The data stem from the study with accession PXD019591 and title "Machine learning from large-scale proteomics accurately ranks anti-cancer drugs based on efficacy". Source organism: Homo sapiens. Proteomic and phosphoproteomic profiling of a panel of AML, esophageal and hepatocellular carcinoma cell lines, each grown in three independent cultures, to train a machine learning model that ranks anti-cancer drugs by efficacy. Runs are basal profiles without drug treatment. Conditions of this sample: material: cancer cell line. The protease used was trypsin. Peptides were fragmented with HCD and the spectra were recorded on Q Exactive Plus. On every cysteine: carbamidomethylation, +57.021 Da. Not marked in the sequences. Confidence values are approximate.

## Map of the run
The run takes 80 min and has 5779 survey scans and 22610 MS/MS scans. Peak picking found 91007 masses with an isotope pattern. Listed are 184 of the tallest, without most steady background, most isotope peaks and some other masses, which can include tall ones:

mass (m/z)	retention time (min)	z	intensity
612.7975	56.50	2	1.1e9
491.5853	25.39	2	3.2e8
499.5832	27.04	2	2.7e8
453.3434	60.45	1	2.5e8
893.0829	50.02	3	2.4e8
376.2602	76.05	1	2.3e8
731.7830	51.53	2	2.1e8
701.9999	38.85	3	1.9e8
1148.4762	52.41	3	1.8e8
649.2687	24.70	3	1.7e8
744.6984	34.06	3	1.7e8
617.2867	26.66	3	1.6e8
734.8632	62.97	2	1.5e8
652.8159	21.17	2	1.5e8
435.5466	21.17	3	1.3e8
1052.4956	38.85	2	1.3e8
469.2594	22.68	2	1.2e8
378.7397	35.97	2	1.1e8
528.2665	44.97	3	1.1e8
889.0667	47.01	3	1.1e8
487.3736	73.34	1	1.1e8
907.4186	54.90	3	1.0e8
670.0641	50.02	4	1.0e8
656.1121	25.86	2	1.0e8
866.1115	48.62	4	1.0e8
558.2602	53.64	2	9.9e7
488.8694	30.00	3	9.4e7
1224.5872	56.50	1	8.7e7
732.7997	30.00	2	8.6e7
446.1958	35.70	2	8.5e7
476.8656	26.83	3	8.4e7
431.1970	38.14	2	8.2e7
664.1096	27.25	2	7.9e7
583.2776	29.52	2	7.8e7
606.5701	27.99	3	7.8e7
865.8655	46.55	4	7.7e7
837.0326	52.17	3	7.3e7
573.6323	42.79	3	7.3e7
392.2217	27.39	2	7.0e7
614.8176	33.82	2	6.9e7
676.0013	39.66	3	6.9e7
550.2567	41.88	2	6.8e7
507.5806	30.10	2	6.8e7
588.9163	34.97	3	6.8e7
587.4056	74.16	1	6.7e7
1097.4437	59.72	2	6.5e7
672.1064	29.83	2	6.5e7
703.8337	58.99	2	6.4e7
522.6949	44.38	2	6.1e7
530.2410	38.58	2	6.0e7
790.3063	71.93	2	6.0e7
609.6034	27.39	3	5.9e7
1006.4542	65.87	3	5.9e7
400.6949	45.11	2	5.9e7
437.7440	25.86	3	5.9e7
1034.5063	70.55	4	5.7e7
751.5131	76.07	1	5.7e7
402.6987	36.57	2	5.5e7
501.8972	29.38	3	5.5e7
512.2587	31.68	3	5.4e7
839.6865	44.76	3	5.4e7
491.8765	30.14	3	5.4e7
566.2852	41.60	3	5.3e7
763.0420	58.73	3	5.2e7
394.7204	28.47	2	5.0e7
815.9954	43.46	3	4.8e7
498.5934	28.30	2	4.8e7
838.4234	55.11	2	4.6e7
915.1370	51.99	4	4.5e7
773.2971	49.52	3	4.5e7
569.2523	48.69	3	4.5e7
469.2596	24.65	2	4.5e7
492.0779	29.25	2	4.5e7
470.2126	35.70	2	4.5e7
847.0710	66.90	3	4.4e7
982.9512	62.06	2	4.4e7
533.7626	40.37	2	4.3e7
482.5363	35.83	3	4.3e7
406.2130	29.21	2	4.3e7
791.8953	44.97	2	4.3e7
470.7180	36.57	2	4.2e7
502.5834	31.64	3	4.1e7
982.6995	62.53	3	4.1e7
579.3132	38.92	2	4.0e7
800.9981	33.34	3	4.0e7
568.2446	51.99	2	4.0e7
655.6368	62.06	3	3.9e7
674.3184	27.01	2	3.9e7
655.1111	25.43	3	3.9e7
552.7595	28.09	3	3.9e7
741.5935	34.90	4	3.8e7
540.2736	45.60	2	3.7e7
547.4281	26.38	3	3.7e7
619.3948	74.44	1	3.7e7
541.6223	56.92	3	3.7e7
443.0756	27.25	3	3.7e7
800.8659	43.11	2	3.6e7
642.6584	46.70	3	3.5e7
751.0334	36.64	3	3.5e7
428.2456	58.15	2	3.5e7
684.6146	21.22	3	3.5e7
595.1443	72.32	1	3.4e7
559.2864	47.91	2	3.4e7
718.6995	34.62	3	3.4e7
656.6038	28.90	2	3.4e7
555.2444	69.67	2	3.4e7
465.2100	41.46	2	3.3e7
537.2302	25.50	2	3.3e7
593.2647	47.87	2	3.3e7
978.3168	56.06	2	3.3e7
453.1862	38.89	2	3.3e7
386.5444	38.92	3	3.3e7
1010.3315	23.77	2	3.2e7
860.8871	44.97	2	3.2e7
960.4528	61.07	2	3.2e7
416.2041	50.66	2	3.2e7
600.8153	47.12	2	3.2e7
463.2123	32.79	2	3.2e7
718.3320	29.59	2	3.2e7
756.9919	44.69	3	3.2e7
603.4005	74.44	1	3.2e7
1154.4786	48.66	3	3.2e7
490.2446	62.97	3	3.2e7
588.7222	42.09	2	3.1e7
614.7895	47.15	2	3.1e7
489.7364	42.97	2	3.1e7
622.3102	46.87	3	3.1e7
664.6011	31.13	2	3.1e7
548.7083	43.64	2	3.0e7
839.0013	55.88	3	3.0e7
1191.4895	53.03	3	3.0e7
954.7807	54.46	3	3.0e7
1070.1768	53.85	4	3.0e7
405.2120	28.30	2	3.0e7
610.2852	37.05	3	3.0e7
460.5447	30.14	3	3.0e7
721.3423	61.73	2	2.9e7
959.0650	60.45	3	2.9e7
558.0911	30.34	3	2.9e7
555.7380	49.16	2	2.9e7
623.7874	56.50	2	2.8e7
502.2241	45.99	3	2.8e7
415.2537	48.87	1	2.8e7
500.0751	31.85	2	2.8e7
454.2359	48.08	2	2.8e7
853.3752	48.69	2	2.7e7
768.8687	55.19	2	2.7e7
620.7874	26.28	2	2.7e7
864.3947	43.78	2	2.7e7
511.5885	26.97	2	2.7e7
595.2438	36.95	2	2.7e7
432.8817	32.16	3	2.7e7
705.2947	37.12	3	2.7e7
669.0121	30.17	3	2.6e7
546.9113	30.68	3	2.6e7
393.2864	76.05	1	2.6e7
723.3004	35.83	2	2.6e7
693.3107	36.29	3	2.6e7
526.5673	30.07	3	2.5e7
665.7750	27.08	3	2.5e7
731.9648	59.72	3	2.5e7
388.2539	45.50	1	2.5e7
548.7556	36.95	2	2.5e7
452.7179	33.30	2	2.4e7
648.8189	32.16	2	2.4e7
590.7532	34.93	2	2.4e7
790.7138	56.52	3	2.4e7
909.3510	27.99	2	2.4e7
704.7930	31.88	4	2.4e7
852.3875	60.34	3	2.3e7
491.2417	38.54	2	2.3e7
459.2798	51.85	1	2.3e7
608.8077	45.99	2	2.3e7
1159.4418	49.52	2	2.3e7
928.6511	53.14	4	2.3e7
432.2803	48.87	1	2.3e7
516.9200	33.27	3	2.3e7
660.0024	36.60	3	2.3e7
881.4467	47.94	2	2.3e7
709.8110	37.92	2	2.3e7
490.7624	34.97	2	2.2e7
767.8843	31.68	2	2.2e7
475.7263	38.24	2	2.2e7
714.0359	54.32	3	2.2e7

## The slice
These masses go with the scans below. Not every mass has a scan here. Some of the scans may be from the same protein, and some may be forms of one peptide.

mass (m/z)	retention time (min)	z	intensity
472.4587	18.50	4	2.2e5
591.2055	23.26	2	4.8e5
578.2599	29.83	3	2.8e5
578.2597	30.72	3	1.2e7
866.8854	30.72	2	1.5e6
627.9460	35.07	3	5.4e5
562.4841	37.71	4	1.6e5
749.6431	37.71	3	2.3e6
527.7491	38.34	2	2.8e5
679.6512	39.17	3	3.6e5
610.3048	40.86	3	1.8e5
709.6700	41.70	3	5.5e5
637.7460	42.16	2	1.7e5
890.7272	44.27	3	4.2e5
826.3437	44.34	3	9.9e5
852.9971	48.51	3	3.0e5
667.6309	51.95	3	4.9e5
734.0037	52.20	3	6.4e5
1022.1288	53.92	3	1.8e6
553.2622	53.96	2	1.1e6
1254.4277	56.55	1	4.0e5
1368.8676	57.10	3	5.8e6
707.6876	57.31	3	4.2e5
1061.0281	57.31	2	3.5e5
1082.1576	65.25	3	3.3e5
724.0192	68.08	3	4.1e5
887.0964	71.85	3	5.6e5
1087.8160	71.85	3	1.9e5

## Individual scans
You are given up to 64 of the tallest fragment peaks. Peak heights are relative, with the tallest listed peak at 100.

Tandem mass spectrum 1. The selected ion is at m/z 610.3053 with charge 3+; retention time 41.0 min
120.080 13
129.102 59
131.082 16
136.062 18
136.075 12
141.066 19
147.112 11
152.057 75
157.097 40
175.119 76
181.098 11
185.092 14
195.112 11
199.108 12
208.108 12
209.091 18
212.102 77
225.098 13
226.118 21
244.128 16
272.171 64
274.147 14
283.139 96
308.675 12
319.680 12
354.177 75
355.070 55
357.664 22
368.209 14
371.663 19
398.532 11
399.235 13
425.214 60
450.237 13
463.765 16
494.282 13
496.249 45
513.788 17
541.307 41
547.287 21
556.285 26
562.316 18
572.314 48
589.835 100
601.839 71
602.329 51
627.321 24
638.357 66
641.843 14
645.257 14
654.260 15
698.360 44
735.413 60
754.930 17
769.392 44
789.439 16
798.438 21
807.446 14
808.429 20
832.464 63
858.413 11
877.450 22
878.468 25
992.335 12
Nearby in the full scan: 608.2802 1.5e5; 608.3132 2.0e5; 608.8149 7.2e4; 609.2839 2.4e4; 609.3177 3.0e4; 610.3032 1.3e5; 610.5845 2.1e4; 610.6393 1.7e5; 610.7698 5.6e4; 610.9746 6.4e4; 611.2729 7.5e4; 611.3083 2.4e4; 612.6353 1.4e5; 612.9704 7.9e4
Identified fragments: 175.12 = y(1); 638.36 = y(6); 272.17 = y(2); 832.46 = y(8); 735.41 = y(7); 541.31 = y(5); 141.07 = b(2)-H2O; 562.32 = y(11)(2+); 513.79 = y(10)(2+); 131.08 = a(2); 368.21 = y(7)(2+); 645.26 = PTAPT(+79.97)P internal; 319.68 = y(6)(2+)
Peptide matches:
1. SAPTAPT(+79.97)PPPPPPPATPR | uncertain, 50%
2. S(+79.97)APTAPTPPPPPPPATPR | outside chance, 30%
3. SAPT(+79.97)APTPPPPPPPATPR | outside chance, 5%
Positional isomers that this scan does not fully resolve.
Source protein: Zinc finger MYM-type protein 3 (ZMYM3, Q14202)

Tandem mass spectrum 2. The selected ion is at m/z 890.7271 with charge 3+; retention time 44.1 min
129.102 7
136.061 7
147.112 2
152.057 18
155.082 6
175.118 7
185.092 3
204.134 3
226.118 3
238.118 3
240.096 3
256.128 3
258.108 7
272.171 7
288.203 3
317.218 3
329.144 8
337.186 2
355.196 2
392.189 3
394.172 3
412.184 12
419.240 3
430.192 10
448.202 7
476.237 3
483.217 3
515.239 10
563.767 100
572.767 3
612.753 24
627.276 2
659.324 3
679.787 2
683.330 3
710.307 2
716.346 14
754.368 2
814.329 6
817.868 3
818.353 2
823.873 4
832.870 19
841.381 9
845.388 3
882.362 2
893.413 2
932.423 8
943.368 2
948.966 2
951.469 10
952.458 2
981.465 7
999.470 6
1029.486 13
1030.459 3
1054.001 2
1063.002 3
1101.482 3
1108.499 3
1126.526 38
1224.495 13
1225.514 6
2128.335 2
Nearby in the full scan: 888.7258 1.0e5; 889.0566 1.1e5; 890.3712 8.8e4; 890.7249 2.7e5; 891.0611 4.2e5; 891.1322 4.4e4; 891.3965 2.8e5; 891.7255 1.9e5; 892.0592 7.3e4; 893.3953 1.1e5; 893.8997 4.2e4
Identified fragments: 563.77 = y(12)-H3PO4(2+); 1126.53 = y(12)-H3PO4; 612.75 = y(12)(2+); 716.35 = y(8)-H3PO4; 1224.50 = y(12); 515.24 = y(11)-H3PO4(2+); 430.19 = b(5)-H2O; 932.42 = y(10)-H3PO4; 329.14 = b(4)-H2O; 258.11 = b(3)-H2O; 272.17 = y(2); 175.12 = y(1); 448.20 = b(5); 814.33 = y(8); 155.08 = PG internal; 238.12 = TPG-H2O internal; 683.33 = b(8)-H2O; 845.39 = y(9)-H3PO4; 419.24 = y(3); 256.13 = TPG internal; 1063.00 = y(24)-H3PO4(2+); 659.32 = y(7)-H3PO4; 185.09 = PS internal; 355.20 = TPGV internal; 882.36 = y(19)-H2O(2+); 943.37 = y(9)
Peptide matches:
1. SSTATPGVTSGPSASGTPPSEGGGGS(+79.97)FPR | probable, 90%
Source protein: Ral guanine nucleotide dissociation stimulator-like 2 (RGL2, O15211)

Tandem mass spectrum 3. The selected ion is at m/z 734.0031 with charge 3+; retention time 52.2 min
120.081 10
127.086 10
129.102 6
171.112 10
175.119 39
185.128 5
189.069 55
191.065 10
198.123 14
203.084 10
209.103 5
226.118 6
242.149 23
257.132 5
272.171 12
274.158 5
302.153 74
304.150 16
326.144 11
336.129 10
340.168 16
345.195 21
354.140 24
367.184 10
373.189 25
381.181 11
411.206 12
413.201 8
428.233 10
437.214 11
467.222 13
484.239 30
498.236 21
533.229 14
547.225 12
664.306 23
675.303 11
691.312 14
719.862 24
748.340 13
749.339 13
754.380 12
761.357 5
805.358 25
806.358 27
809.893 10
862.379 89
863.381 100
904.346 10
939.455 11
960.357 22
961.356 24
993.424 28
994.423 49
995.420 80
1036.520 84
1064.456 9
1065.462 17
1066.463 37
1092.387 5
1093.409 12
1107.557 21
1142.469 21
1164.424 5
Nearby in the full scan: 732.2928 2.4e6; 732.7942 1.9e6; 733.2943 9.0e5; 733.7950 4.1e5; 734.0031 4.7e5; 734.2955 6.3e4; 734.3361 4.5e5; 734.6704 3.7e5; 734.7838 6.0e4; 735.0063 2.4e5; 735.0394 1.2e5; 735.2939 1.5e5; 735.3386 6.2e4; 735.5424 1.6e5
Identified fragments: 1036.52 = y(10); 175.12 = y(1); 719.86 = y(14)(2+); 354.14 = b(3); 664.31 = b(6)-H3PO4; 1107.56 = y(11); 498.24 = b(9)-H3PO4(2+); 467.22 = b(4); 272.17 = y(2); 547.23 = b(9)(2+); 754.38 = y(15)-H3PO4(2+); 326.14 = a(3); 381.18 = b(7)-H3PO4(2+); 336.13 = b(3)-H2O; 120.08 = Imm-F; 761.36 = b(7)-H3PO4
Peptide matches:
1. (+42.01)-SSHLQS(+79.97)PPHAPSSAAFGFPR | secure, 99%
Source protein: CCAAT/enhancer-binding protein alpha (CEBPA, P49715)

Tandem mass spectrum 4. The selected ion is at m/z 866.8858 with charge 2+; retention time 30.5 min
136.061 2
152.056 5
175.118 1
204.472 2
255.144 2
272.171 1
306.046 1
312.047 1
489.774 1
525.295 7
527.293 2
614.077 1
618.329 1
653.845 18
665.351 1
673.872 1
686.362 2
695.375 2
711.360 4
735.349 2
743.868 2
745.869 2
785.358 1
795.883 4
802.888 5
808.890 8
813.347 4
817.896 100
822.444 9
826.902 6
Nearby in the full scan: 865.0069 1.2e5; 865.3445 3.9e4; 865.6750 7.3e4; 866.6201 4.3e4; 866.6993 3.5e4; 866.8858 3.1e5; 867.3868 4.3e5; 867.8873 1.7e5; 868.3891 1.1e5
Identified fragments: 817.90 = precursor-H3PO4(2+); 653.85 = y(13)(2+); 822.44 = y(8); 525.30 = y(10)(2+); 813.35 = b(9)-H3PO4; 711.36 = y(14)(2+); 745.87 = y(15)-H3PO4(2+); 527.29 = y(5); 255.14 = y(2)-NH3; 175.12 = y(1); 489.77 = y(9)(2+); 618.33 = y(12)(2+); 272.17 = y(2)
Peptide matches:
1. SGS(+79.97)DAGEARPPTPASPR | probable, 90%
2. S(+79.97)GSDAGEARPPTPASPR | outside chance, 10%
Positional isomers that this scan does not fully resolve.
Source protein: Signal-induced proliferation-associated protein 1 (SIPA1, Q96FS4)

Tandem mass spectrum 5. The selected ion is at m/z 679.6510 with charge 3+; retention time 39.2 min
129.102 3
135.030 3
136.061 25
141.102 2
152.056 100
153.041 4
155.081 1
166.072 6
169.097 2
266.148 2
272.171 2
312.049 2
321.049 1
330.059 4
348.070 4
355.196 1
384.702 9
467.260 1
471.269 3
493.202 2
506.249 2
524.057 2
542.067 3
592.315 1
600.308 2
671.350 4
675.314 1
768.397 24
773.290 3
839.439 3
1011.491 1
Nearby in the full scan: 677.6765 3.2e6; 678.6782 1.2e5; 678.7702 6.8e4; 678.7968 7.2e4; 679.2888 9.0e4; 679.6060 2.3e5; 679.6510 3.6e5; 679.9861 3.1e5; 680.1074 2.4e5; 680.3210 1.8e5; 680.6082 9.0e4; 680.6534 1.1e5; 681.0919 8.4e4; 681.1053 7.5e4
Identified fragments: 768.40 = y(7); 384.70 = y(7)(2+); 671.35 = y(6); 773.29 = b(8)-H2O; 839.44 = y(8); 471.27 = y(4); 600.31 = y(5); 266.15 = PPA internal; 272.17 = y(2); 155.08 = b(2)
Peptide matches:
1. GPSPSS(+79.97)PTPPAAAAPAEQAPR | outside chance, 35%
2. GPS(+79.97)PSSPTPPAAAAPAEQAPR | outside chance, 30%
3. GPSPSSPT(+79.97)PPAAAAPAEQAPR | outside chance, 15%
4. GPSPS(+79.97)SPTPPAAAAPAEQAPR | outside chance, 10%
Positional isomers that this scan does not fully resolve.
Source protein: Glucocorticoid-induced transcript 1 protein (GLCCI1, Q86VQ1)

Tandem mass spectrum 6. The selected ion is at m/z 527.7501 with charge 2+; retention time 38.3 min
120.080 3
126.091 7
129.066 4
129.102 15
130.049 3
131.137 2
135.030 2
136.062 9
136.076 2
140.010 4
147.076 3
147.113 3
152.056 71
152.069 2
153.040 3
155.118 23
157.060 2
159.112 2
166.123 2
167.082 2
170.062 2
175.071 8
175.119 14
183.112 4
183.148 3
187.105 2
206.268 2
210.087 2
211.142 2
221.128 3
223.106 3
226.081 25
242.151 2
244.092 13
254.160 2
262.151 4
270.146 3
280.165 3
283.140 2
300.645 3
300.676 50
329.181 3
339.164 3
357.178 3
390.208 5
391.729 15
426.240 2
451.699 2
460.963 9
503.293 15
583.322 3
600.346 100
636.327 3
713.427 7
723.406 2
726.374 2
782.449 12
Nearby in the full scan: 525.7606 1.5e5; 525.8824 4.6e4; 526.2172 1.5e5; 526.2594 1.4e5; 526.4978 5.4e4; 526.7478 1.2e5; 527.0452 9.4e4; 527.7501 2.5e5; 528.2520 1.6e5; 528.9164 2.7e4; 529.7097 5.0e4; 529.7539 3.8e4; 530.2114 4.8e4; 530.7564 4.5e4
Identified fragments: 600.35 = y(5); 300.68 = y(5)(2+); 391.73 = y(7)-H3PO4(2+); 503.29 = y(4); 175.12 = y(1); 244.09 = b(3)-H3PO4; 782.45 = y(7)-H3PO4; 175.07 = b(2); 713.43 = y(6); 390.21 = y(3); 262.15 = y(2); 357.18 = b(4)-H3PO4; 147.08 = a(2); 583.32 = y(5)-NH3; 329.18 = LQS internal; 183.15 = LP-CO internal; 211.14 = LP internal; 157.06 = b(2)-H2O; 242.15 = LQ internal
Peptide matches:
1. SSS(+79.97)LPLQSR | secure, 99%
Source protein: E3 ubiquitin-protein ligase HUWE1 (HUWE1, Q7Z6Z7)

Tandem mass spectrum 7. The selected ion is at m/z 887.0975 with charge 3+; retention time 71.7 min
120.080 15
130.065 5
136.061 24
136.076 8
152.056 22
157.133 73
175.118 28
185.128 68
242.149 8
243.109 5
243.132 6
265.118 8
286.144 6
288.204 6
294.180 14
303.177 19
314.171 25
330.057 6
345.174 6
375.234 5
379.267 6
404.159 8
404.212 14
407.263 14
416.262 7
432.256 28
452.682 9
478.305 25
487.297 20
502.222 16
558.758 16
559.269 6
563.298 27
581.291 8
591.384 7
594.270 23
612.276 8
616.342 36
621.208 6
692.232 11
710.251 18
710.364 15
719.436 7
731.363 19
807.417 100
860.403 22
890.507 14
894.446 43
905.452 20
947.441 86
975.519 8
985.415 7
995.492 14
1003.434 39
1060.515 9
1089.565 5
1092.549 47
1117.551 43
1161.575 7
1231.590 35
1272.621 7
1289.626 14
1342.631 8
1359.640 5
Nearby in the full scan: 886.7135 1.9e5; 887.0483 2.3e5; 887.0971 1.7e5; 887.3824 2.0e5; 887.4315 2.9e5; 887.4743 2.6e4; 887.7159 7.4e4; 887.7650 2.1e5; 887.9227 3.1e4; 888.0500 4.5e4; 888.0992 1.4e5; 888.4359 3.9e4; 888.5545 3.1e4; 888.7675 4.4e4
Identified fragments: 947.44 = y(8); 1117.55 = y(10); 1003.43 = b(9); 616.34 = y(5); 1231.59 = y(11); 175.12 = y(1); 314.17 = EAL internal; 478.31 = PPVIA internal; 860.40 = y(7); 905.45 = b(9)-H3PO4; 487.30 = y(4); 303.18 = y(2); 731.36 = y(6); 710.25 = b(6); 407.26 = PPVI internal; 294.18 = PPV internal; 692.23 = b(6)-H2O; 1060.52 = y(9); 612.28 = b(6)-H3PO4; 1342.63 = y(12)-NH3; 975.52 = y(18)(2+); 591.38 = PPVIAL internal; 985.42 = b(9)-H2O; 416.26 = y(3); 621.21 = b(5)-H2O; 559.27 = y(10)(2+); 1089.57 = b(11)-H3PO4; 1359.64 = y(12)
Peptide matches:
1. S(+79.97)PSWTAPPVIALQNGLSEDEALQR | probable, 90%
2. SPS(+79.97)WTAPPVIALQNGLSEDEALQR | outside chance, 10%
Positional isomers that this scan does not fully resolve.
Source protein: AN1-type zinc finger protein 2B (ZFAND2B, Q8WV99)

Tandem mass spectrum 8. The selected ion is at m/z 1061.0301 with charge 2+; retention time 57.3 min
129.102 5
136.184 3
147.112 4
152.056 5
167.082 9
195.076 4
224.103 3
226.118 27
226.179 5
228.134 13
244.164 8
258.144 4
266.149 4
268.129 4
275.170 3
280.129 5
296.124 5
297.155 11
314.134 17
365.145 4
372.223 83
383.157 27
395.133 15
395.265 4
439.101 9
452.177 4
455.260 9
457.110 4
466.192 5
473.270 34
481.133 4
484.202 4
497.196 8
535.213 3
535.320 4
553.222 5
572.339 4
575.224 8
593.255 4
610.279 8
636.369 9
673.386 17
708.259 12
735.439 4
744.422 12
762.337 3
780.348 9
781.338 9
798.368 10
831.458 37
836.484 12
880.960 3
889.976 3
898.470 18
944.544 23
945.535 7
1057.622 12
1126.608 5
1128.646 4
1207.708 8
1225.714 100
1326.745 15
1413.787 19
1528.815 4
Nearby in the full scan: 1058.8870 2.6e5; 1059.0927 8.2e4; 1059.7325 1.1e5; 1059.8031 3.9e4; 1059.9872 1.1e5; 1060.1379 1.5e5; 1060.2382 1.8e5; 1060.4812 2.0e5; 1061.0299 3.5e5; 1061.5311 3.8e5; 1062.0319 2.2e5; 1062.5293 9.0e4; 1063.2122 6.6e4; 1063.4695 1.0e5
Identified fragments: 1225.71 = y(12); 372.22 = y(3); 831.46 = y(8); 473.27 = y(4); 226.12 = PQ internal; 944.54 = y(9); 1413.79 = y(14); 898.47 = y(18)-H3PO4(2+); 314.13 = PTD internal; 673.39 = y(6); 395.13 = b(3); 228.13 = b(2); 1057.62 = y(10); 744.42 = y(7); 708.26 = b(6); 297.16 = b(3)-H3PO4; 798.37 = b(8)-H3PO4; 455.26 = y(4)-H2O; 1207.71 = y(12)-H2O; 610.28 = b(6)-H3PO4; 575.22 = b(5)-H2O; 129.10 = y(1)-H2O; 296.12 = PTD-H2O internal; 481.13 = S(+79.97)PTD internal; 1528.82 = y(15); 395.27 = PALL internal; 147.11 = y(1); 572.34 = y(5); 258.14 = y(2)-NH3; 275.17 = y(2)
Peptide matches:
1. LNS(+79.97)PTDSTPALLSATVTPQK | secure, 99%
Source protein: Regulator of cell cycle RGCC (RGCC, Q9H4X1)

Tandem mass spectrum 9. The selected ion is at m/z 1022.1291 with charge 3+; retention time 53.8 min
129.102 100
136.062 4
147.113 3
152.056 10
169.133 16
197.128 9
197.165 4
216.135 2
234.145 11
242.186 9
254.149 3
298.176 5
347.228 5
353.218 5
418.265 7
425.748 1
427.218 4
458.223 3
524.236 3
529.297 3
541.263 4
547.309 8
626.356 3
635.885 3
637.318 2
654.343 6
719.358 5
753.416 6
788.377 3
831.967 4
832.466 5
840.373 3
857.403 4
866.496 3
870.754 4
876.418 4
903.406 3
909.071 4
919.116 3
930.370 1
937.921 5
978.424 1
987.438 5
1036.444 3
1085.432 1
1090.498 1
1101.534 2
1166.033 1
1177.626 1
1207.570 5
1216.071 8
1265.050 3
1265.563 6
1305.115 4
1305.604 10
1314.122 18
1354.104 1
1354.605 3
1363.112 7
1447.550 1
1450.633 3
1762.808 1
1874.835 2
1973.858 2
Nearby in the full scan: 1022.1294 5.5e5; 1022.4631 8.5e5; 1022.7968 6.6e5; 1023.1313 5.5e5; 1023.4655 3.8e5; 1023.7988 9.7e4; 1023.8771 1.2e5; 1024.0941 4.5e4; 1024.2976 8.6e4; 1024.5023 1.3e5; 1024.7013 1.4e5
Identified fragments: 129.10 = y(1)-H2O; 234.15 = y(2); 242.19 = b(2); 547.31 = y(5); 418.27 = y(4); 1363.11 = y(25)-H3PO4(2+); 1265.56 = y(23)-H3PO4(2+) isotope; 654.34 = PVTENL internal; 719.36 = y(7); 298.18 = PVT internal; 347.23 = y(3); 427.22 = PVTE internal; 541.26 = PVTEN internal; 147.11 = y(1); 529.30 = y(5)-H2O; 788.38 = y(8)-H3PO4; 1036.44 = y(19)-H3PO4(2+); 1265.05 = y(23)-H3PO4(2+); 458.22 = TENL internal; 1450.63 = b(26)-H2O(2+); 216.14 = y(2)-H2O; 930.37 = y(17)-H3PO4(2+); 1447.55 = y(13)-H3PO4; 1085.43 = y(19)(2+)
Peptide matches:
1. IKPVTENLVLSSHTGFCQS(+79.97)S(+79.97)GDEALSK | uncertain, 55%
2. IKPVTENLVLSS(+79.97)HTGFCQSS(+79.97)GDEALSK | outside chance, 10%
3. IKPVTENLVLS(+79.97)SHTGFCQSS(+79.97)GDEALSK | outside chance, 10%
4. IKPVTENLVLSSHT(+79.97)GFCQSS(+79.97)GDEALSK | outside chance, 5%
Positional isomers that this scan does not fully resolve.
Source protein: Transcriptional regulator ATRX (ATRX, P46100), if the peptide is right

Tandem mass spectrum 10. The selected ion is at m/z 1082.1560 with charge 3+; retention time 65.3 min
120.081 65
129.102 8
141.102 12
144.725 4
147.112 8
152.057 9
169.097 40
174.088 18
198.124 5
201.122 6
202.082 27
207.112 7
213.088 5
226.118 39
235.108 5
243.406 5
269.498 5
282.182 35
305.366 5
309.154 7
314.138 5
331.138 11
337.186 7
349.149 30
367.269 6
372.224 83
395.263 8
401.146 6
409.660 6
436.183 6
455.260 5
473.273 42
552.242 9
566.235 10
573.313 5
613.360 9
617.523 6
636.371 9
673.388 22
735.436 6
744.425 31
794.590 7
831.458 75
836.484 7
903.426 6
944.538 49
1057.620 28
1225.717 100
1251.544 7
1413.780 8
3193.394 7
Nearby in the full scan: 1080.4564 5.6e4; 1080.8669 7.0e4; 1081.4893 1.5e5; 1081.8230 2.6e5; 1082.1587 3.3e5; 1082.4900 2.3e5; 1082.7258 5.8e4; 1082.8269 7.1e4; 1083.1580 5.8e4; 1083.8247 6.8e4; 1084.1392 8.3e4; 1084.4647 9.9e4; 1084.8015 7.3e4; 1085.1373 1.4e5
Identified fragments: 1225.72 = y(12); 372.22 = y(3); 831.46 = y(8); 120.08 = Imm-F; 944.54 = y(9); 473.27 = y(4); 169.10 = PA internal; 226.12 = PQ internal; 282.18 = PAL internal; 744.43 = y(7); 349.15 = b(3); 1057.62 = y(10); 202.08 = b(2); 673.39 = y(6); 174.09 = a(2); 141.10 = PA-CO internal; 331.14 = b(3)-H2O; 613.36 = y(12)(2+); 147.11 = y(1); 1413.78 = y(14); 129.10 = y(1)-H2O; 395.26 = PALL internal; 207.11 = SF-CO internal; 201.12 = LS internal; 436.18 = b(4); 455.26 = y(4)-H2O; 235.11 = SF internal; 198.12 = PQ-CO internal
Peptide matches:
1. NSFSFS(+79.97)DEKLNS(+79.97)PTDSTPALLSATVTPQK as its M+2 isotope | uncertain, 60%
2. NSFSFSDEKLNS(+79.97)PTDST(+79.97)PALLSATVTPQK as its M+2 isotope | outside chance, 10%
3. NSFSFSDEKLNS(+79.97)PT(+79.97)DSTPALLSATVTPQK as its M+2 isotope | outside chance, 5%
4. NSFSFSDEKLNS(+79.97)PTDS(+79.97)TPALLSATVTPQK as its M+2 isotope | outside chance, 5%
Positional isomers that this scan does not fully resolve.
Source protein: Regulator of cell cycle RGCC (RGCC, Q9H4X1), if the peptide is right

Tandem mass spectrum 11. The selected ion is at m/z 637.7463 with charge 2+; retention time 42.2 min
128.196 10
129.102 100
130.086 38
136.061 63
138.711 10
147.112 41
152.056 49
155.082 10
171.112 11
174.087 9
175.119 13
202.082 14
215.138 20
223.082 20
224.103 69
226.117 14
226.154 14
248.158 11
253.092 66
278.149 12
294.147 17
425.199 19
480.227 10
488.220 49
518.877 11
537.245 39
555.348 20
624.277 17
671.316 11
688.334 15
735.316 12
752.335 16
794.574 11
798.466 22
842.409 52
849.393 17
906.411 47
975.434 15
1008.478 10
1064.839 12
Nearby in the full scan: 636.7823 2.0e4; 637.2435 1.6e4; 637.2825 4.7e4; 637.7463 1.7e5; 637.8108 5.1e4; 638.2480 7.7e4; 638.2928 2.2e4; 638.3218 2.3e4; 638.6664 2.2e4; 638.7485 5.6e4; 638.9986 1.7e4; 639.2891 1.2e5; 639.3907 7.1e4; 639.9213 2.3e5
Identified fragments: 129.10 = y(1)-H2O; 842.41 = y(8)-CH4SO; 488.22 = y(9)-H3PO4(2+); 906.41 = y(8); 147.11 = y(1); 537.25 = y(4); 130.09 = y(1)-NH3; 425.20 = y(7)(2+); 849.39 = y(7); 624.28 = y(5); 294.15 = y(2); 752.34 = y(6); 975.43 = y(9)-H3PO4; 202.08 = b(2); 735.32 = y(6)-NH3; 480.23 = y(3); 174.09 = a(2)
Peptide matches:
1. NSS(+79.97)GPQSGWM(+15.99)K | secure, 98%
Source protein: Protein SCAF11 (SCAF11, Q99590)

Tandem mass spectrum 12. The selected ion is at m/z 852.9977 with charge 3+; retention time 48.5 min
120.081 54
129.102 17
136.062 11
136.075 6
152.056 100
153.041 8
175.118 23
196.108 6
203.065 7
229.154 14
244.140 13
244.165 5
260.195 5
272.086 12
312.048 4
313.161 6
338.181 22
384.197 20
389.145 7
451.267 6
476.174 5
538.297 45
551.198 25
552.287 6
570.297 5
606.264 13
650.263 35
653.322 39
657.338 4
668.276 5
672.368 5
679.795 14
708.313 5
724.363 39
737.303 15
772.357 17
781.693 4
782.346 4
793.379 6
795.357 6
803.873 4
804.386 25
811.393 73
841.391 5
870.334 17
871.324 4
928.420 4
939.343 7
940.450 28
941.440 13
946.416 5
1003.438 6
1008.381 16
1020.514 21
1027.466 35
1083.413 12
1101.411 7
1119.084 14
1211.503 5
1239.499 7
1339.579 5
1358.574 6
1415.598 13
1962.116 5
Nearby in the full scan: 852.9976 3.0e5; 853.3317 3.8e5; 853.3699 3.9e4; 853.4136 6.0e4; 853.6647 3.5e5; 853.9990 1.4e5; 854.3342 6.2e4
Identified fragments: 811.39 = y(7); 120.08 = Imm-F; 538.30 = y(4); 653.32 = y(5); 724.36 = y(6); 650.26 = b(6)-H2O; 1027.47 = y(9); 551.20 = b(5)-H2O; 175.12 = y(1); 338.18 = y(2); 384.20 = b(4)-H3PO4; 870.33 = b(8); 772.36 = b(8)-H3PO4; 737.30 = b(7)-H2O; 679.80 = y(12)-H3PO4(2+); 606.26 = y(11)-H3PO4(2+); 244.14 = b(2); 1415.60 = y(13)-H3PO4; 1083.41 = b(11)-H2O; 1101.41 = b(11); 203.07 = SD internal; 136.08 = Imm-Y; 313.16 = b(3)-H3PO4; 793.38 = y(7)-H2O; 1358.57 = y(12)-H3PO4; 451.27 = y(3); 1003.44 = b(11)-H3PO4; 708.31 = y(13)-H3PO4(2+); 570.30 = b(6)-H3PO4; 946.42 = b(10)-H3PO4; 1211.50 = y(11)-H3PO4; 668.28 = b(6); 657.34 = b(7)-H3PO4
Peptide matches:
1. RSS(+79.97)ASVSDSSGFS(+79.97)DSESADSLYR | favoured, 80%
2. RS(+79.97)SASVSDSSGFS(+79.97)DSESADSLYR | outside chance, 20%
Positional isomers that this scan does not fully resolve.
Source protein: Regulator of cell cycle RGCC (RGCC, Q9H4X1)

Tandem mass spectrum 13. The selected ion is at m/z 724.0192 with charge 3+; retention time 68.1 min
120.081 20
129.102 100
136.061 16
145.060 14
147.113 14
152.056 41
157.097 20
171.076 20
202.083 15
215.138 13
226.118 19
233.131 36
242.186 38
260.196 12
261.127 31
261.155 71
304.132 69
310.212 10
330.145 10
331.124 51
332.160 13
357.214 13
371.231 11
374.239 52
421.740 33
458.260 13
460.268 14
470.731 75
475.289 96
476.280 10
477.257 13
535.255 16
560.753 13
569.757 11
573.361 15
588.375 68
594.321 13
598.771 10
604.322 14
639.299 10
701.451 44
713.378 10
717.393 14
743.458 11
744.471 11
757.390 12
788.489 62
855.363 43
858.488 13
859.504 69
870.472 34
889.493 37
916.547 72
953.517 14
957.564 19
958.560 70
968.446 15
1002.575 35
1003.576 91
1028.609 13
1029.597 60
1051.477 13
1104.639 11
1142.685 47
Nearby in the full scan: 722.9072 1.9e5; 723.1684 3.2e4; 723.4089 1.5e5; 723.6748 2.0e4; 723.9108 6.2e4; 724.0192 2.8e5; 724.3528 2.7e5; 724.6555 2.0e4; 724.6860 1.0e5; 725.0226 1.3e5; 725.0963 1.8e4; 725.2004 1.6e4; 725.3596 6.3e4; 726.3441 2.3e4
Identified fragments: 129.10 = y(1)-H2O; 475.29 = y(4); 1003.58 = y(10); 916.55 = y(9); 261.16 = y(2); 588.38 = y(5); 788.49 = y(7); 374.24 = y(3); 701.45 = y(6); 855.36 = b(7)-H3PO4; 242.19 = b(2); 120.08 = Imm-F; 535.26 = b(9)-H3PO4(2+); 968.45 = b(8)-H3PO4; 147.11 = y(1); 458.26 = y(4)-NH3; 357.21 = y(3)-NH3; 757.39 = y(14)(2+); 1104.64 = y(11); 639.30 = b(5)-H2O; 476.28 = b(4)
Peptide matches:
1. KLSFT(+79.97)ES(+79.97)LTSGASLLTLNK | outside chance, 35%
2. KLS(+79.97)FT(+79.97)ESLTSGASLLTLNK | outside chance, 35%
3. KLS(+79.97)FTES(+79.97)LTSGASLLTLNK | outside chance, 25%
Positional isomers that this scan does not fully resolve.
Source protein: Nuclear factor NF-kappa-B p105 subunit (NFKB1, P19838)

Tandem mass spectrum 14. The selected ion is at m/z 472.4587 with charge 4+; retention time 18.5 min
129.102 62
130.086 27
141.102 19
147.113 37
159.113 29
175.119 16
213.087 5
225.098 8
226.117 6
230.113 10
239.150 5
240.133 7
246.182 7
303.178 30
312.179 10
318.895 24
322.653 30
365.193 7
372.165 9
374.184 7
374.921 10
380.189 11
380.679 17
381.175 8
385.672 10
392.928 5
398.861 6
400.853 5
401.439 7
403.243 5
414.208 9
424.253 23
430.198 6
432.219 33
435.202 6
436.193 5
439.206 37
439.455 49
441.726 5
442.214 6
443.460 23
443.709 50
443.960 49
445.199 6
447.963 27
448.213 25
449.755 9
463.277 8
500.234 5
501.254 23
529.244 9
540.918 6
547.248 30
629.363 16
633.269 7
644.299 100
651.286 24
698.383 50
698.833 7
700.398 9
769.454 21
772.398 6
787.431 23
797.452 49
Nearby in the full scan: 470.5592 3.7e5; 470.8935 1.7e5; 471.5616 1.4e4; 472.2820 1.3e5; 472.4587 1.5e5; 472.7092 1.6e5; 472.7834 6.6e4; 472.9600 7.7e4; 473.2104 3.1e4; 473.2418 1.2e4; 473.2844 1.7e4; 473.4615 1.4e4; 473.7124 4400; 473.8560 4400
Identified fragments: 644.30 = y(5); 432.22 = y(3); 547.25 = y(4); 303.18 = y(2); 322.65 = y(5)(2+); 447.96 = precursor-H3PO4(4+); 448.21 = precursor-H3PO4(4+) isotope; 651.29 = b(7)-H3PO4; 501.25 = y(8)(2+); 175.12 = y(1); 380.19 = y(9)(3+); 529.24 = y(4)-H2O; 414.21 = y(3)-H2O; 698.83 = y(12)(2+); 445.20 = b(9)-H3PO4(2+); 772.40 = y(6); 540.92 = y(14)(3+); 442.21 = y(7)-NH3(2+); 441.73 = y(7)-H2O(2+)
Peptide matches:
1. S(+79.97)VSHGSNHTQKPDEQR | uncertain, 50%
2. SVS(+79.97)HGSNHTQKPDEQR | uncertain, 40%
3. SVSHGS(+79.97)NHTQKPDEQR | outside chance, 10%
Positional isomers that this scan does not fully resolve.
Source protein: Protein PRRC2C (PRRC2C, Q9Y520)

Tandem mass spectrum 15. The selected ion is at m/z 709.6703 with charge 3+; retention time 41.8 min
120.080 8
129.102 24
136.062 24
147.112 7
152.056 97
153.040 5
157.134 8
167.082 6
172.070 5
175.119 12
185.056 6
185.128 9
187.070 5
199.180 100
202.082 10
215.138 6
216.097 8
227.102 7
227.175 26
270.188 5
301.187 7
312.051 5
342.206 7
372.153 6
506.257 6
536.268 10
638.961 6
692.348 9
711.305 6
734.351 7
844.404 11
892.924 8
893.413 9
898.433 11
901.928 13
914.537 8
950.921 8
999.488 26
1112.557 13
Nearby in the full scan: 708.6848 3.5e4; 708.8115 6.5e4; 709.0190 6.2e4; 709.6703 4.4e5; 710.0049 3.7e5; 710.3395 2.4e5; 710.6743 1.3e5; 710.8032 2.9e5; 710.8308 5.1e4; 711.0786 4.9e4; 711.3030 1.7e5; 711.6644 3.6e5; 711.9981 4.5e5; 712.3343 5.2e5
Identified fragments: 199.18 = a(2); 999.49 = y(10)-H3PO4; 227.18 = b(2); 129.10 = y(1)-H2O; 1112.56 = y(11)-H3PO4; 901.93 = y(19)-H3PO4(2+); 844.40 = y(18)-H3PO4(2+); 898.43 = y(9)-H3PO4; 202.08 = NS internal; 893.41 = y(18)(2+); 692.35 = y(7); 216.10 = GSA internal; 950.92 = y(19)(2+); 342.21 = b(3); 734.35 = y(14)(2+); 147.11 = y(1); 215.14 = LT internal; 172.07 = GN internal
Peptide matches:
1. LIDSSGSASVLTHS(+79.97)SSGNSLK | outside chance, 30%
2. LIDSSGSASVLTHSS(+79.97)SGNSLK | outside chance, 20%
3. LIDSSGSASVLTHSSS(+79.97)GNSLK | outside chance, 15%
4. LIDSSGSASVLTHSSSGNS(+79.97)LK | outside chance, 15%
Positional isomers that this scan does not fully resolve.
Source protein: Oxysterol-binding protein-related protein 9 (OSBPL9, Q96SU4), if the peptide is right

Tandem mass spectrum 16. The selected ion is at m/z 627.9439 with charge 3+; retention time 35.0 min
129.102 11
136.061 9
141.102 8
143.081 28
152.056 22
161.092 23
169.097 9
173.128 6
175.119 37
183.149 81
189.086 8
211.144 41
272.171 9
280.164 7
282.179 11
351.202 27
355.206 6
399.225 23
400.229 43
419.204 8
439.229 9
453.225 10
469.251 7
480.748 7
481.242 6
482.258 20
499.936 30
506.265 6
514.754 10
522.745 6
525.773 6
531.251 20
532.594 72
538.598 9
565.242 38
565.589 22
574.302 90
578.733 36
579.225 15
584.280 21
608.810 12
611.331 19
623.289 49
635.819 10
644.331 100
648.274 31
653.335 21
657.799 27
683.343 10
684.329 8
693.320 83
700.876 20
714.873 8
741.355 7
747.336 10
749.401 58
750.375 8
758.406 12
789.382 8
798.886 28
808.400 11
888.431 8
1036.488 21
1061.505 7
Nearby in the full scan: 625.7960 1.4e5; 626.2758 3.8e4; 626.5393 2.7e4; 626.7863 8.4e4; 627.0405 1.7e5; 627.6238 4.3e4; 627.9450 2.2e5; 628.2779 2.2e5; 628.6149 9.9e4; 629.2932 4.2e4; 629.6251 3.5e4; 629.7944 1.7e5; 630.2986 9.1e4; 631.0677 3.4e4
Identified fragments: 574.30 = y(11)-H3PO4(2+); 693.32 = y(13)-H3PO4(2+); 623.29 = y(11)(2+); 400.23 = y(3); 175.12 = y(1); 657.80 = y(12)-H3PO4(2+); 161.09 = a(2); 399.23 = b(4); 531.25 = y(9)(2+); 482.26 = y(9)-H3PO4(2+); 282.18 = PLA internal; 189.09 = b(2); 469.25 = y(4)-H3PO4; 525.77 = y(10)-H3PO4(2+)
Peptide matches:
1. STPLAS(+79.97)PSPSPGRS(+79.97)PQR | favoured, 75%
2. STPLAS(+79.97)PSPS(+79.97)PGRSPQR | outside chance, 20%
Positional isomers that this scan does not fully resolve.
Source protein: Protein ELYS (AHCTF1, Q8WYP5)

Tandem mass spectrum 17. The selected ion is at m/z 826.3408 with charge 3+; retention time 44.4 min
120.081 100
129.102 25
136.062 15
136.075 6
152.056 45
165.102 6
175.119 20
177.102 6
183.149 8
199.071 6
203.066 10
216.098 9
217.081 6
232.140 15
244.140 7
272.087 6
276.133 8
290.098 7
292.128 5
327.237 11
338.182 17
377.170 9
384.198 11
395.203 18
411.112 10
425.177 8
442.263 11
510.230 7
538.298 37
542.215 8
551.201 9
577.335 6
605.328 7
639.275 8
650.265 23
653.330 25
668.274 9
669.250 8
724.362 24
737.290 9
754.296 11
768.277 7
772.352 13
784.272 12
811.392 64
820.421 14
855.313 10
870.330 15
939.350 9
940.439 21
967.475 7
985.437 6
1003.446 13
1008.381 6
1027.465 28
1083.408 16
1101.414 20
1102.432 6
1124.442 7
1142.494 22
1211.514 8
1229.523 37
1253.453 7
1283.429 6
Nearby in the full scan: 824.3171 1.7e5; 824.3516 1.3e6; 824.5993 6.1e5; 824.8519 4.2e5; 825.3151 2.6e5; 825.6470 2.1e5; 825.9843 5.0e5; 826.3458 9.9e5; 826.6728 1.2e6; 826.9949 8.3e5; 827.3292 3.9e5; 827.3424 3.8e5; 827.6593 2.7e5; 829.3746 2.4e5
Identified fragments: 120.08 = Imm-F; 811.39 = y(7); 538.30 = y(4); 1229.52 = y(11); 1027.47 = y(9); 653.33 = y(5); 724.36 = y(6); 650.27 = b(6)-H2O; 1142.49 = y(10); 940.44 = y(8); 1101.41 = b(11); 175.12 = y(1); 338.18 = y(2); 1083.41 = b(11)-H2O; 870.33 = b(8); 772.35 = b(8)-H3PO4; 1003.45 = b(11)-H3PO4; 384.20 = b(4)-H3PO4; 203.07 = SD internal; 668.27 = b(6); 737.29 = b(7)-H2O; 551.20 = b(5)-H2O; 939.35 = b(9)-H2O; 1211.51 = y(11)-H2O; 290.10 = SDS internal; 244.14 = b(2); 217.08 = SE internal; 136.08 = Imm-Y; 199.07 = SE-H2O internal; 272.09 = SDS-H2O internal; 292.13 = SGF internal
Peptide matches:
1. RSS(+79.97)ASVSDSSGFSDSESADSLYR | favoured, 80%
2. RS(+79.97)SASVSDSSGFSDSESADSLYR | outside chance, 15%
Positional isomers that this scan does not fully resolve.
Source protein: Regulator of cell cycle RGCC (RGCC, Q9H4X1)

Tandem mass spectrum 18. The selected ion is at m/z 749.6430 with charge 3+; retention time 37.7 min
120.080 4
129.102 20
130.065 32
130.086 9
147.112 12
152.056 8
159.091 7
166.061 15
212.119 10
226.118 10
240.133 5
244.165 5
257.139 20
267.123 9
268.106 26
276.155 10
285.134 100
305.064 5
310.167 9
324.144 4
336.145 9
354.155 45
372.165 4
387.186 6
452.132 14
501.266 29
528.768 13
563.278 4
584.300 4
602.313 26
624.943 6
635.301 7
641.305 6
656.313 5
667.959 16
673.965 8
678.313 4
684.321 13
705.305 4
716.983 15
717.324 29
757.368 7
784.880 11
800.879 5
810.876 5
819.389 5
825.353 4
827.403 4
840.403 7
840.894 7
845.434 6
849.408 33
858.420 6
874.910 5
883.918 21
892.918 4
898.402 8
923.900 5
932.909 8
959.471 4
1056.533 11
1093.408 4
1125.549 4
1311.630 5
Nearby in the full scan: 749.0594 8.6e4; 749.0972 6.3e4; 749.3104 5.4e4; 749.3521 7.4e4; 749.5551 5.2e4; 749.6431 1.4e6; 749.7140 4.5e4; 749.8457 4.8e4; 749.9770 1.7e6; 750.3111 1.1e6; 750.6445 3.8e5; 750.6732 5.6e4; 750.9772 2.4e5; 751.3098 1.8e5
Identified fragments: 285.13 = b(2); 354.16 = b(3)-H3PO4; 849.41 = y(15)-H3PO4(2+); 717.32 = precursor-H3PO4(3+) isotope; 501.27 = y(4); 602.31 = y(5); 257.14 = a(2); 129.10 = y(1)-H2O; 716.98 = precursor-H3PO4(3+); 452.13 = b(3); 528.77 = y(9)(2+); 147.11 = y(1); 1056.53 = y(9); 276.16 = y(2); 226.12 = PQ internal; 130.09 = y(1)-NH3; 267.12 = b(2)-H2O; 898.40 = y(15)(2+); 932.91 = y(16)-H3PO4(2+); 159.09 = Imm-W; 757.37 = y(13)-H3PO4(2+); 387.19 = y(3)-NH3; 845.43 = y(7); 1311.63 = y(11)-H3PO4; 656.31 = y(11)-H3PO4(2+); 800.88 = y(14)-H3PO4(2+); 305.06 = HS(+79.97) internal; 563.28 = y(10)-H3PO4(2+); 120.08 = Imm-F; 1125.55 = y(10)-H3PO4; 705.31 = y(11)(2+); 1093.41 = b(9)-H3PO4; 959.47 = y(8); 584.30 = y(5)-H2O
Peptide matches:
1. FHS(+79.97)PSTTWS(+79.97)PNKDTPQEK | secure, 99%
Source protein: Protein SCAF11 (SCAF11, Q99590)

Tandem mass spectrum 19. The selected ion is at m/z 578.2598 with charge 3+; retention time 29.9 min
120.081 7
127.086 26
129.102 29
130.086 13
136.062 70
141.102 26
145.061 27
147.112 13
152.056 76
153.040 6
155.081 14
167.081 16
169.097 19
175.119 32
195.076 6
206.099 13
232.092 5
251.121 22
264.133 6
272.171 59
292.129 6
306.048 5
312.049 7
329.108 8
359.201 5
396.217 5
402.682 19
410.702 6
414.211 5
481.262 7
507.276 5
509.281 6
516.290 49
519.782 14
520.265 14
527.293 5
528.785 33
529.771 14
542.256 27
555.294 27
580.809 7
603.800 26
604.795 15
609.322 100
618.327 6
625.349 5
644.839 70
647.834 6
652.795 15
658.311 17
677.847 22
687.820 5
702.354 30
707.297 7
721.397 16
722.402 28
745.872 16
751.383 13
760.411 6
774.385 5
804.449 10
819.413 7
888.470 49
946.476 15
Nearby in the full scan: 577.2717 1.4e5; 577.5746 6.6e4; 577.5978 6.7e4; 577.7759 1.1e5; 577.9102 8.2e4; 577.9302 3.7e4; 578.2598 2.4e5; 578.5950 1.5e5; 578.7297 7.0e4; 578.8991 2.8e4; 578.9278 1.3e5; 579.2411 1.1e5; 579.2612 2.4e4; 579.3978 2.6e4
The same neutral mass as scan 4, in a different charge state. A modification may sit on another residue here, which would move the fragments between the two sites. The peaks in common include scan 4's y(1), y(2) and y(5).
Identified fragments: 609.32 = y(12)-H3PO4(2+); 644.84 = y(13)-H3PO4(2+); 272.17 = y(2); 516.29 = y(10)-H3PO4(2+); 175.12 = y(1); 702.35 = y(14)-H3PO4(2+); 145.06 = b(2); 658.31 = y(12)(2+); 745.87 = y(15)-H3PO4(2+); 329.11 = b(4)-H2O; 580.81 = y(11)-H3PO4(2+); 509.28 = y(5)-H2O; 527.29 = y(5); 774.39 = y(16)-H3PO4(2+); 414.21 = GEAR internal; 232.09 = b(3); 359.20 = y(3)
Peptide matches:
1. SGSDAGEARPPT(+79.97)PASPR | probable, 95%
Source protein: Signal-induced proliferation-associated protein 1 (SIPA1, Q96FS4)

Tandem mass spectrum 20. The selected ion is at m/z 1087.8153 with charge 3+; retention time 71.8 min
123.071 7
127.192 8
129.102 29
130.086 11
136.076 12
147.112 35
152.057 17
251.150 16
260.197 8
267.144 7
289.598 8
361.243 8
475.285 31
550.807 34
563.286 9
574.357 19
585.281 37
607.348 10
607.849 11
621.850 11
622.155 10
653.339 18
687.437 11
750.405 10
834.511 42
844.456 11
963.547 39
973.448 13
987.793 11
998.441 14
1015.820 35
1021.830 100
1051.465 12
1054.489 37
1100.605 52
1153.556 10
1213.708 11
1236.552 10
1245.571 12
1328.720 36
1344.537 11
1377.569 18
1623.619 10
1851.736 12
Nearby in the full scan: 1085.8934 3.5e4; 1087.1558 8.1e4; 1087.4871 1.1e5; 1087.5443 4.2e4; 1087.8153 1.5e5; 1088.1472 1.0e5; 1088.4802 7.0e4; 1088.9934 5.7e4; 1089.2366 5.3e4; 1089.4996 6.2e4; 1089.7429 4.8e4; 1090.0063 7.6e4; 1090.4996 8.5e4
Identified fragments: 1100.61 = y(9); 834.51 = y(7); 963.55 = y(8); 1054.49 = precursor-H3PO4(3+); 585.28 = b(5)-H3PO4; 1328.72 = y(11); 147.11 = y(1); 550.81 = y(9)(2+); 475.29 = y(4); 129.10 = y(1)-H2O; 574.36 = y(5); 251.15 = LH internal; 136.08 = Imm-Y; 1245.57 = y(21)(2+); 130.09 = y(1)-NH3; 687.44 = y(6); 607.85 = y(10)(2+) isotope; 1236.55 = y(21)-H2O(2+); 607.35 = y(10)(2+); 260.20 = y(2); 361.24 = y(3)
Peptide matches:
1. MLS(+79.97)RDSSQEY(+79.97)TDSTGIDLHEFLVNTLK as its M+2 isotope | outside chance, 20%
2. MLS(+79.97)RDSSQEYTDS(+79.97)TGIDLHEFLVNTLK as its M+2 isotope | outside chance, 20%
3. MLS(+79.97)RDSS(+79.97)QEYTDSTGIDLHEFLVNTLK as its M+2 isotope | outside chance, 20%
4. MLS(+79.97)RDSSQEYT(+79.97)DSTGIDLHEFLVNTLK as its M+2 isotope | outside chance, 10%
Positional isomers that this scan does not fully resolve.
Source protein: R3H domain-containing protein 1 (R3HDM1, Q15032) (or a close relative), if the peptide is right

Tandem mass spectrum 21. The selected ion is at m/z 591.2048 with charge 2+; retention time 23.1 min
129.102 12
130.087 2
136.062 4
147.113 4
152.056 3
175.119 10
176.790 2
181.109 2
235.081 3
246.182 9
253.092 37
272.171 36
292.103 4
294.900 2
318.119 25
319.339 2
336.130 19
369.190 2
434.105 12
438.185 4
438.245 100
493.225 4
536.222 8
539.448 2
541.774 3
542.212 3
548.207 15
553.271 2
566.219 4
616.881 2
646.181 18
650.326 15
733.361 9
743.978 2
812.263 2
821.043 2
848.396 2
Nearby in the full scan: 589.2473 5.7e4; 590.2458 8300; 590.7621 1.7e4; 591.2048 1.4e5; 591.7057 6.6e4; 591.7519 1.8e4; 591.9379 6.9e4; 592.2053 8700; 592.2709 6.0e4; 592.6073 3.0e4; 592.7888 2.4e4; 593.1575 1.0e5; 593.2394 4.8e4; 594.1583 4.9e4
Identified fragments: 438.25 = y(4)-H3PO4; 253.09 = b(2); 272.17 = y(2); 336.13 = b(3)-H3PO4; 646.18 = b(5); 650.33 = y(6)-H3PO4; 548.21 = b(5)-H3PO4; 434.11 = b(3); 175.12 = y(1); 536.22 = y(4); 235.08 = b(2)-H2O; 542.21 = precursor-H3PO4(2+); 812.26 = b(7)-H3PO4; 553.27 = y(5)-H3PO4
Peptide matches:
1. HDT(+79.97)PDPS(+79.97)PR | secure, 99%
Source protein: BUD13 homolog (BUD13, Q9BRD0)

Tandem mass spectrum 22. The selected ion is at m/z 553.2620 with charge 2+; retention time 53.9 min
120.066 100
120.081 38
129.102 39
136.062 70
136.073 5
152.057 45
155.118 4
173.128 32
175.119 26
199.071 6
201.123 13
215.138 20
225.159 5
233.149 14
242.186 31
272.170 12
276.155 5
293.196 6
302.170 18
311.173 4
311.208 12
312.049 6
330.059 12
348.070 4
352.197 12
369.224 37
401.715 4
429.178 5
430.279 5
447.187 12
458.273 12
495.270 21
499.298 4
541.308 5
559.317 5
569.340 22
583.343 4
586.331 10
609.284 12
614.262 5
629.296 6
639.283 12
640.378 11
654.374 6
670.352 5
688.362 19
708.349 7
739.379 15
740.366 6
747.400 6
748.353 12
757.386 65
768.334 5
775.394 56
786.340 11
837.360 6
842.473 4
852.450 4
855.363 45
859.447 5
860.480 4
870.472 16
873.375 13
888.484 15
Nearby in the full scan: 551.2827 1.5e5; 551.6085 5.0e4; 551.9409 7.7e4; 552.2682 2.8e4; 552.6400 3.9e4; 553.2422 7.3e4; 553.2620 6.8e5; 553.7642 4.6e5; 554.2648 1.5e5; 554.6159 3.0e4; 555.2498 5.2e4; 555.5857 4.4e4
Identified fragments: 120.07 = y(1); 775.39 = b(7)-H3PO4; 855.36 = b(7)-H2O; 120.08 = Imm-F; 173.13 = SL-CO internal; 242.19 = b(2); 215.14 = y(2)-H2O; 688.36 = b(6)-H3PO4; 302.17 = y(3)-H2O; 888.48 = b(8)-H3PO4; 233.15 = y(2); 201.12 = SL internal; 873.38 = b(7); 639.28 = b(5)-H2O; 458.27 = b(4)-H3PO4; 311.21 = b(3)-H3PO4; 786.34 = b(6); 225.16 = b(2)-NH3; 768.33 = b(6)-H2O; 559.32 = b(5)-H3PO4
Peptide matches:
1. KLS(+79.97)FTESLT | probable, 95%
Source protein: Nuclear factor NF-kappa-B p105 subunit (NFKB1, P19838)

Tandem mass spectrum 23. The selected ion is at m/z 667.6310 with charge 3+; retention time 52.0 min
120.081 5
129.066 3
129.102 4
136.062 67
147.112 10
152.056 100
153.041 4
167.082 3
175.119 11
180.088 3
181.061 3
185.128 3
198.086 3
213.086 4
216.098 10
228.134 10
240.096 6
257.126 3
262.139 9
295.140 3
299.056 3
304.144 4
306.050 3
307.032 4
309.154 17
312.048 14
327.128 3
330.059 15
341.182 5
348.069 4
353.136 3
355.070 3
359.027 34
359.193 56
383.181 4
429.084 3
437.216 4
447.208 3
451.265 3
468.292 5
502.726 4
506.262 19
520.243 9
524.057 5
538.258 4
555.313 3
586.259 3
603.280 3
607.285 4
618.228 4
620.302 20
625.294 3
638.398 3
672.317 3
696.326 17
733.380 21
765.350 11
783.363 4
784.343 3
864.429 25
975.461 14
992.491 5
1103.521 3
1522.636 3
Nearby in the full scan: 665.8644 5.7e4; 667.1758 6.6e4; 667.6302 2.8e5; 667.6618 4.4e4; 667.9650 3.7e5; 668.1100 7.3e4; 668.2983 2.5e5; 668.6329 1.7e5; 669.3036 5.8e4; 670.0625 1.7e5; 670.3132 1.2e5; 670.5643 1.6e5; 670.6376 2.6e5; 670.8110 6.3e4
Identified fragments: 359.19 = y(3); 864.43 = y(7); 733.38 = y(6); 620.30 = y(5); 506.26 = y(4); 696.33 = b(7)-H3PO4; 309.15 = b(3)-H3PO4; 975.46 = y(8)-NH3; 147.11 = y(1); 262.14 = y(2); 120.08 = Imm-F; 341.18 = y(3)-H2O; 992.49 = y(8); 129.10 = y(1)-H2O; 538.26 = b(5)-H3PO4; 618.23 = b(5)-H2O; 437.22 = b(4)-H3PO4; 783.36 = b(8)-H3PO4; 603.28 = y(5)-NH3; 625.29 = b(6)-H3PO4; 1103.52 = y(9)-NH3
Peptide matches:
1. T(+79.97)PQQTSASQQMLNFPDK | secure, 98%
Source protein: SWI/SNF complex subunit SMARCC2 (SMARCC2, Q8TAQ2)

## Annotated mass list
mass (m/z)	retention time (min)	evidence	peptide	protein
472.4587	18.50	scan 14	S(+79.97)VSHGSNHTQKPDEQR (site uncertain)	PRRC2C
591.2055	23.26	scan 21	HDT(+79.97)PDPS(+79.97)PR	BUD13
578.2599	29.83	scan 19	SGSDAGEARPPT(+79.97)PASPR	SIPA1
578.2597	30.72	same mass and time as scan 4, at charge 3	SGS(+79.97)DAGEARPPTPASPR (site uncertain)	SIPA1
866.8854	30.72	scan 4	SGS(+79.97)DAGEARPPTPASPR (site uncertain)	SIPA1
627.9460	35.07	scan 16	STPLAS(+79.97)PSPSPGRS(+79.97)PQR (site uncertain)	AHCTF1
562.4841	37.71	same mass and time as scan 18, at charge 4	FHS(+79.97)PSTTWS(+79.97)PNKDTPQEK	SCAF11
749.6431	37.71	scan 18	FHS(+79.97)PSTTWS(+79.97)PNKDTPQEK	SCAF11
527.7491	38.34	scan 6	SSS(+79.97)LPLQSR	HUWE1
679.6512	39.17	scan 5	GPSPSS(+79.97)PTPPAAAAPAEQAPR (site uncertain)	GLCCI1
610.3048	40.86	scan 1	SAPTAPT(+79.97)PPPPPPPATPR (site uncertain)	ZMYM3
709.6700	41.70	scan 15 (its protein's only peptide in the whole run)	LIDSSGSASVLTHS(+79.97)SSGNSLK (only a guess)	OSBPL9, if the peptide is right (rests on one peptide)
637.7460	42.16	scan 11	NSS(+79.97)GPQSGWM(+15.99)K	SCAF11
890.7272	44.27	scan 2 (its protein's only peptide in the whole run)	SSTATPGVTSGPSASGTPPSEGGGGS(+79.97)FPR	RGL2 (rests on one peptide)
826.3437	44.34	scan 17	RSS(+79.97)ASVSDSSGFSDSESADSLYR (site uncertain)	RGCC
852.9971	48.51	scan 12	RSS(+79.97)ASVSDSSGFS(+79.97)DSESADSLYR (site uncertain)	RGCC
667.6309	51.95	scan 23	T(+79.97)PQQTSASQQMLNFPDK	SMARCC2
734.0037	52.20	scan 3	(+42.01)-SSHLQS(+79.97)PPHAPSSAAFGFPR	CEBPA
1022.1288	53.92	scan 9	IKPVTENLVLSSHTGFCQS(+79.97)S(+79.97)GDEALSK (uncertain)	ATRX, if the peptide is right
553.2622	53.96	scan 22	KLS(+79.97)FTESLT	NFKB1
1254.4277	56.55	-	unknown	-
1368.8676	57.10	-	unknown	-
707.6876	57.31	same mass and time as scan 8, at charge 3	LNS(+79.97)PTDSTPALLSATVTPQK	RGCC
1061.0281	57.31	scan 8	LNS(+79.97)PTDSTPALLSATVTPQK	RGCC
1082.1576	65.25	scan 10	NSFSFS(+79.97)DEKLNS(+79.97)PTDSTPALLSATVTPQK as its M+2 isotope (uncertain)	RGCC, if the peptide is right
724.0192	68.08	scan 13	KLSFT(+79.97)ES(+79.97)LTSGASLLTLNK (site uncertain)	NFKB1
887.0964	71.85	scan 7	S(+79.97)PSWTAPPVIALQNGLSEDEALQR (site uncertain)	ZFAND2B
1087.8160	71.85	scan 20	MLS(+79.97)RDSSQEY(+79.97)TDSTGIDLHEFLVNTLK as its M+2 isotope (only a guess)	R3HDM1 (or a close relative), if the peptide is right

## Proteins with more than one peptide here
- Scans 8, 12 and 17: 2 peptides of Regulator of cell cycle RGCC (RGCC, Q9H4X1). These scans cover residues 63-85 and 95-114 of its 137 residues. Scan 10 may belong here too.
- Scans 11 and 18: 2 peptides of Protein SCAF11 (SCAF11, Q99590). These scans cover residues 794-811 and 1168-1178 of its 1463 residues.
- Scans 13 and 22: 2 peptides of Nuclear factor NF-kappa-B p105 subunit (NFKB1, P19838). These scans cover residues 935-953 of its 968 residues.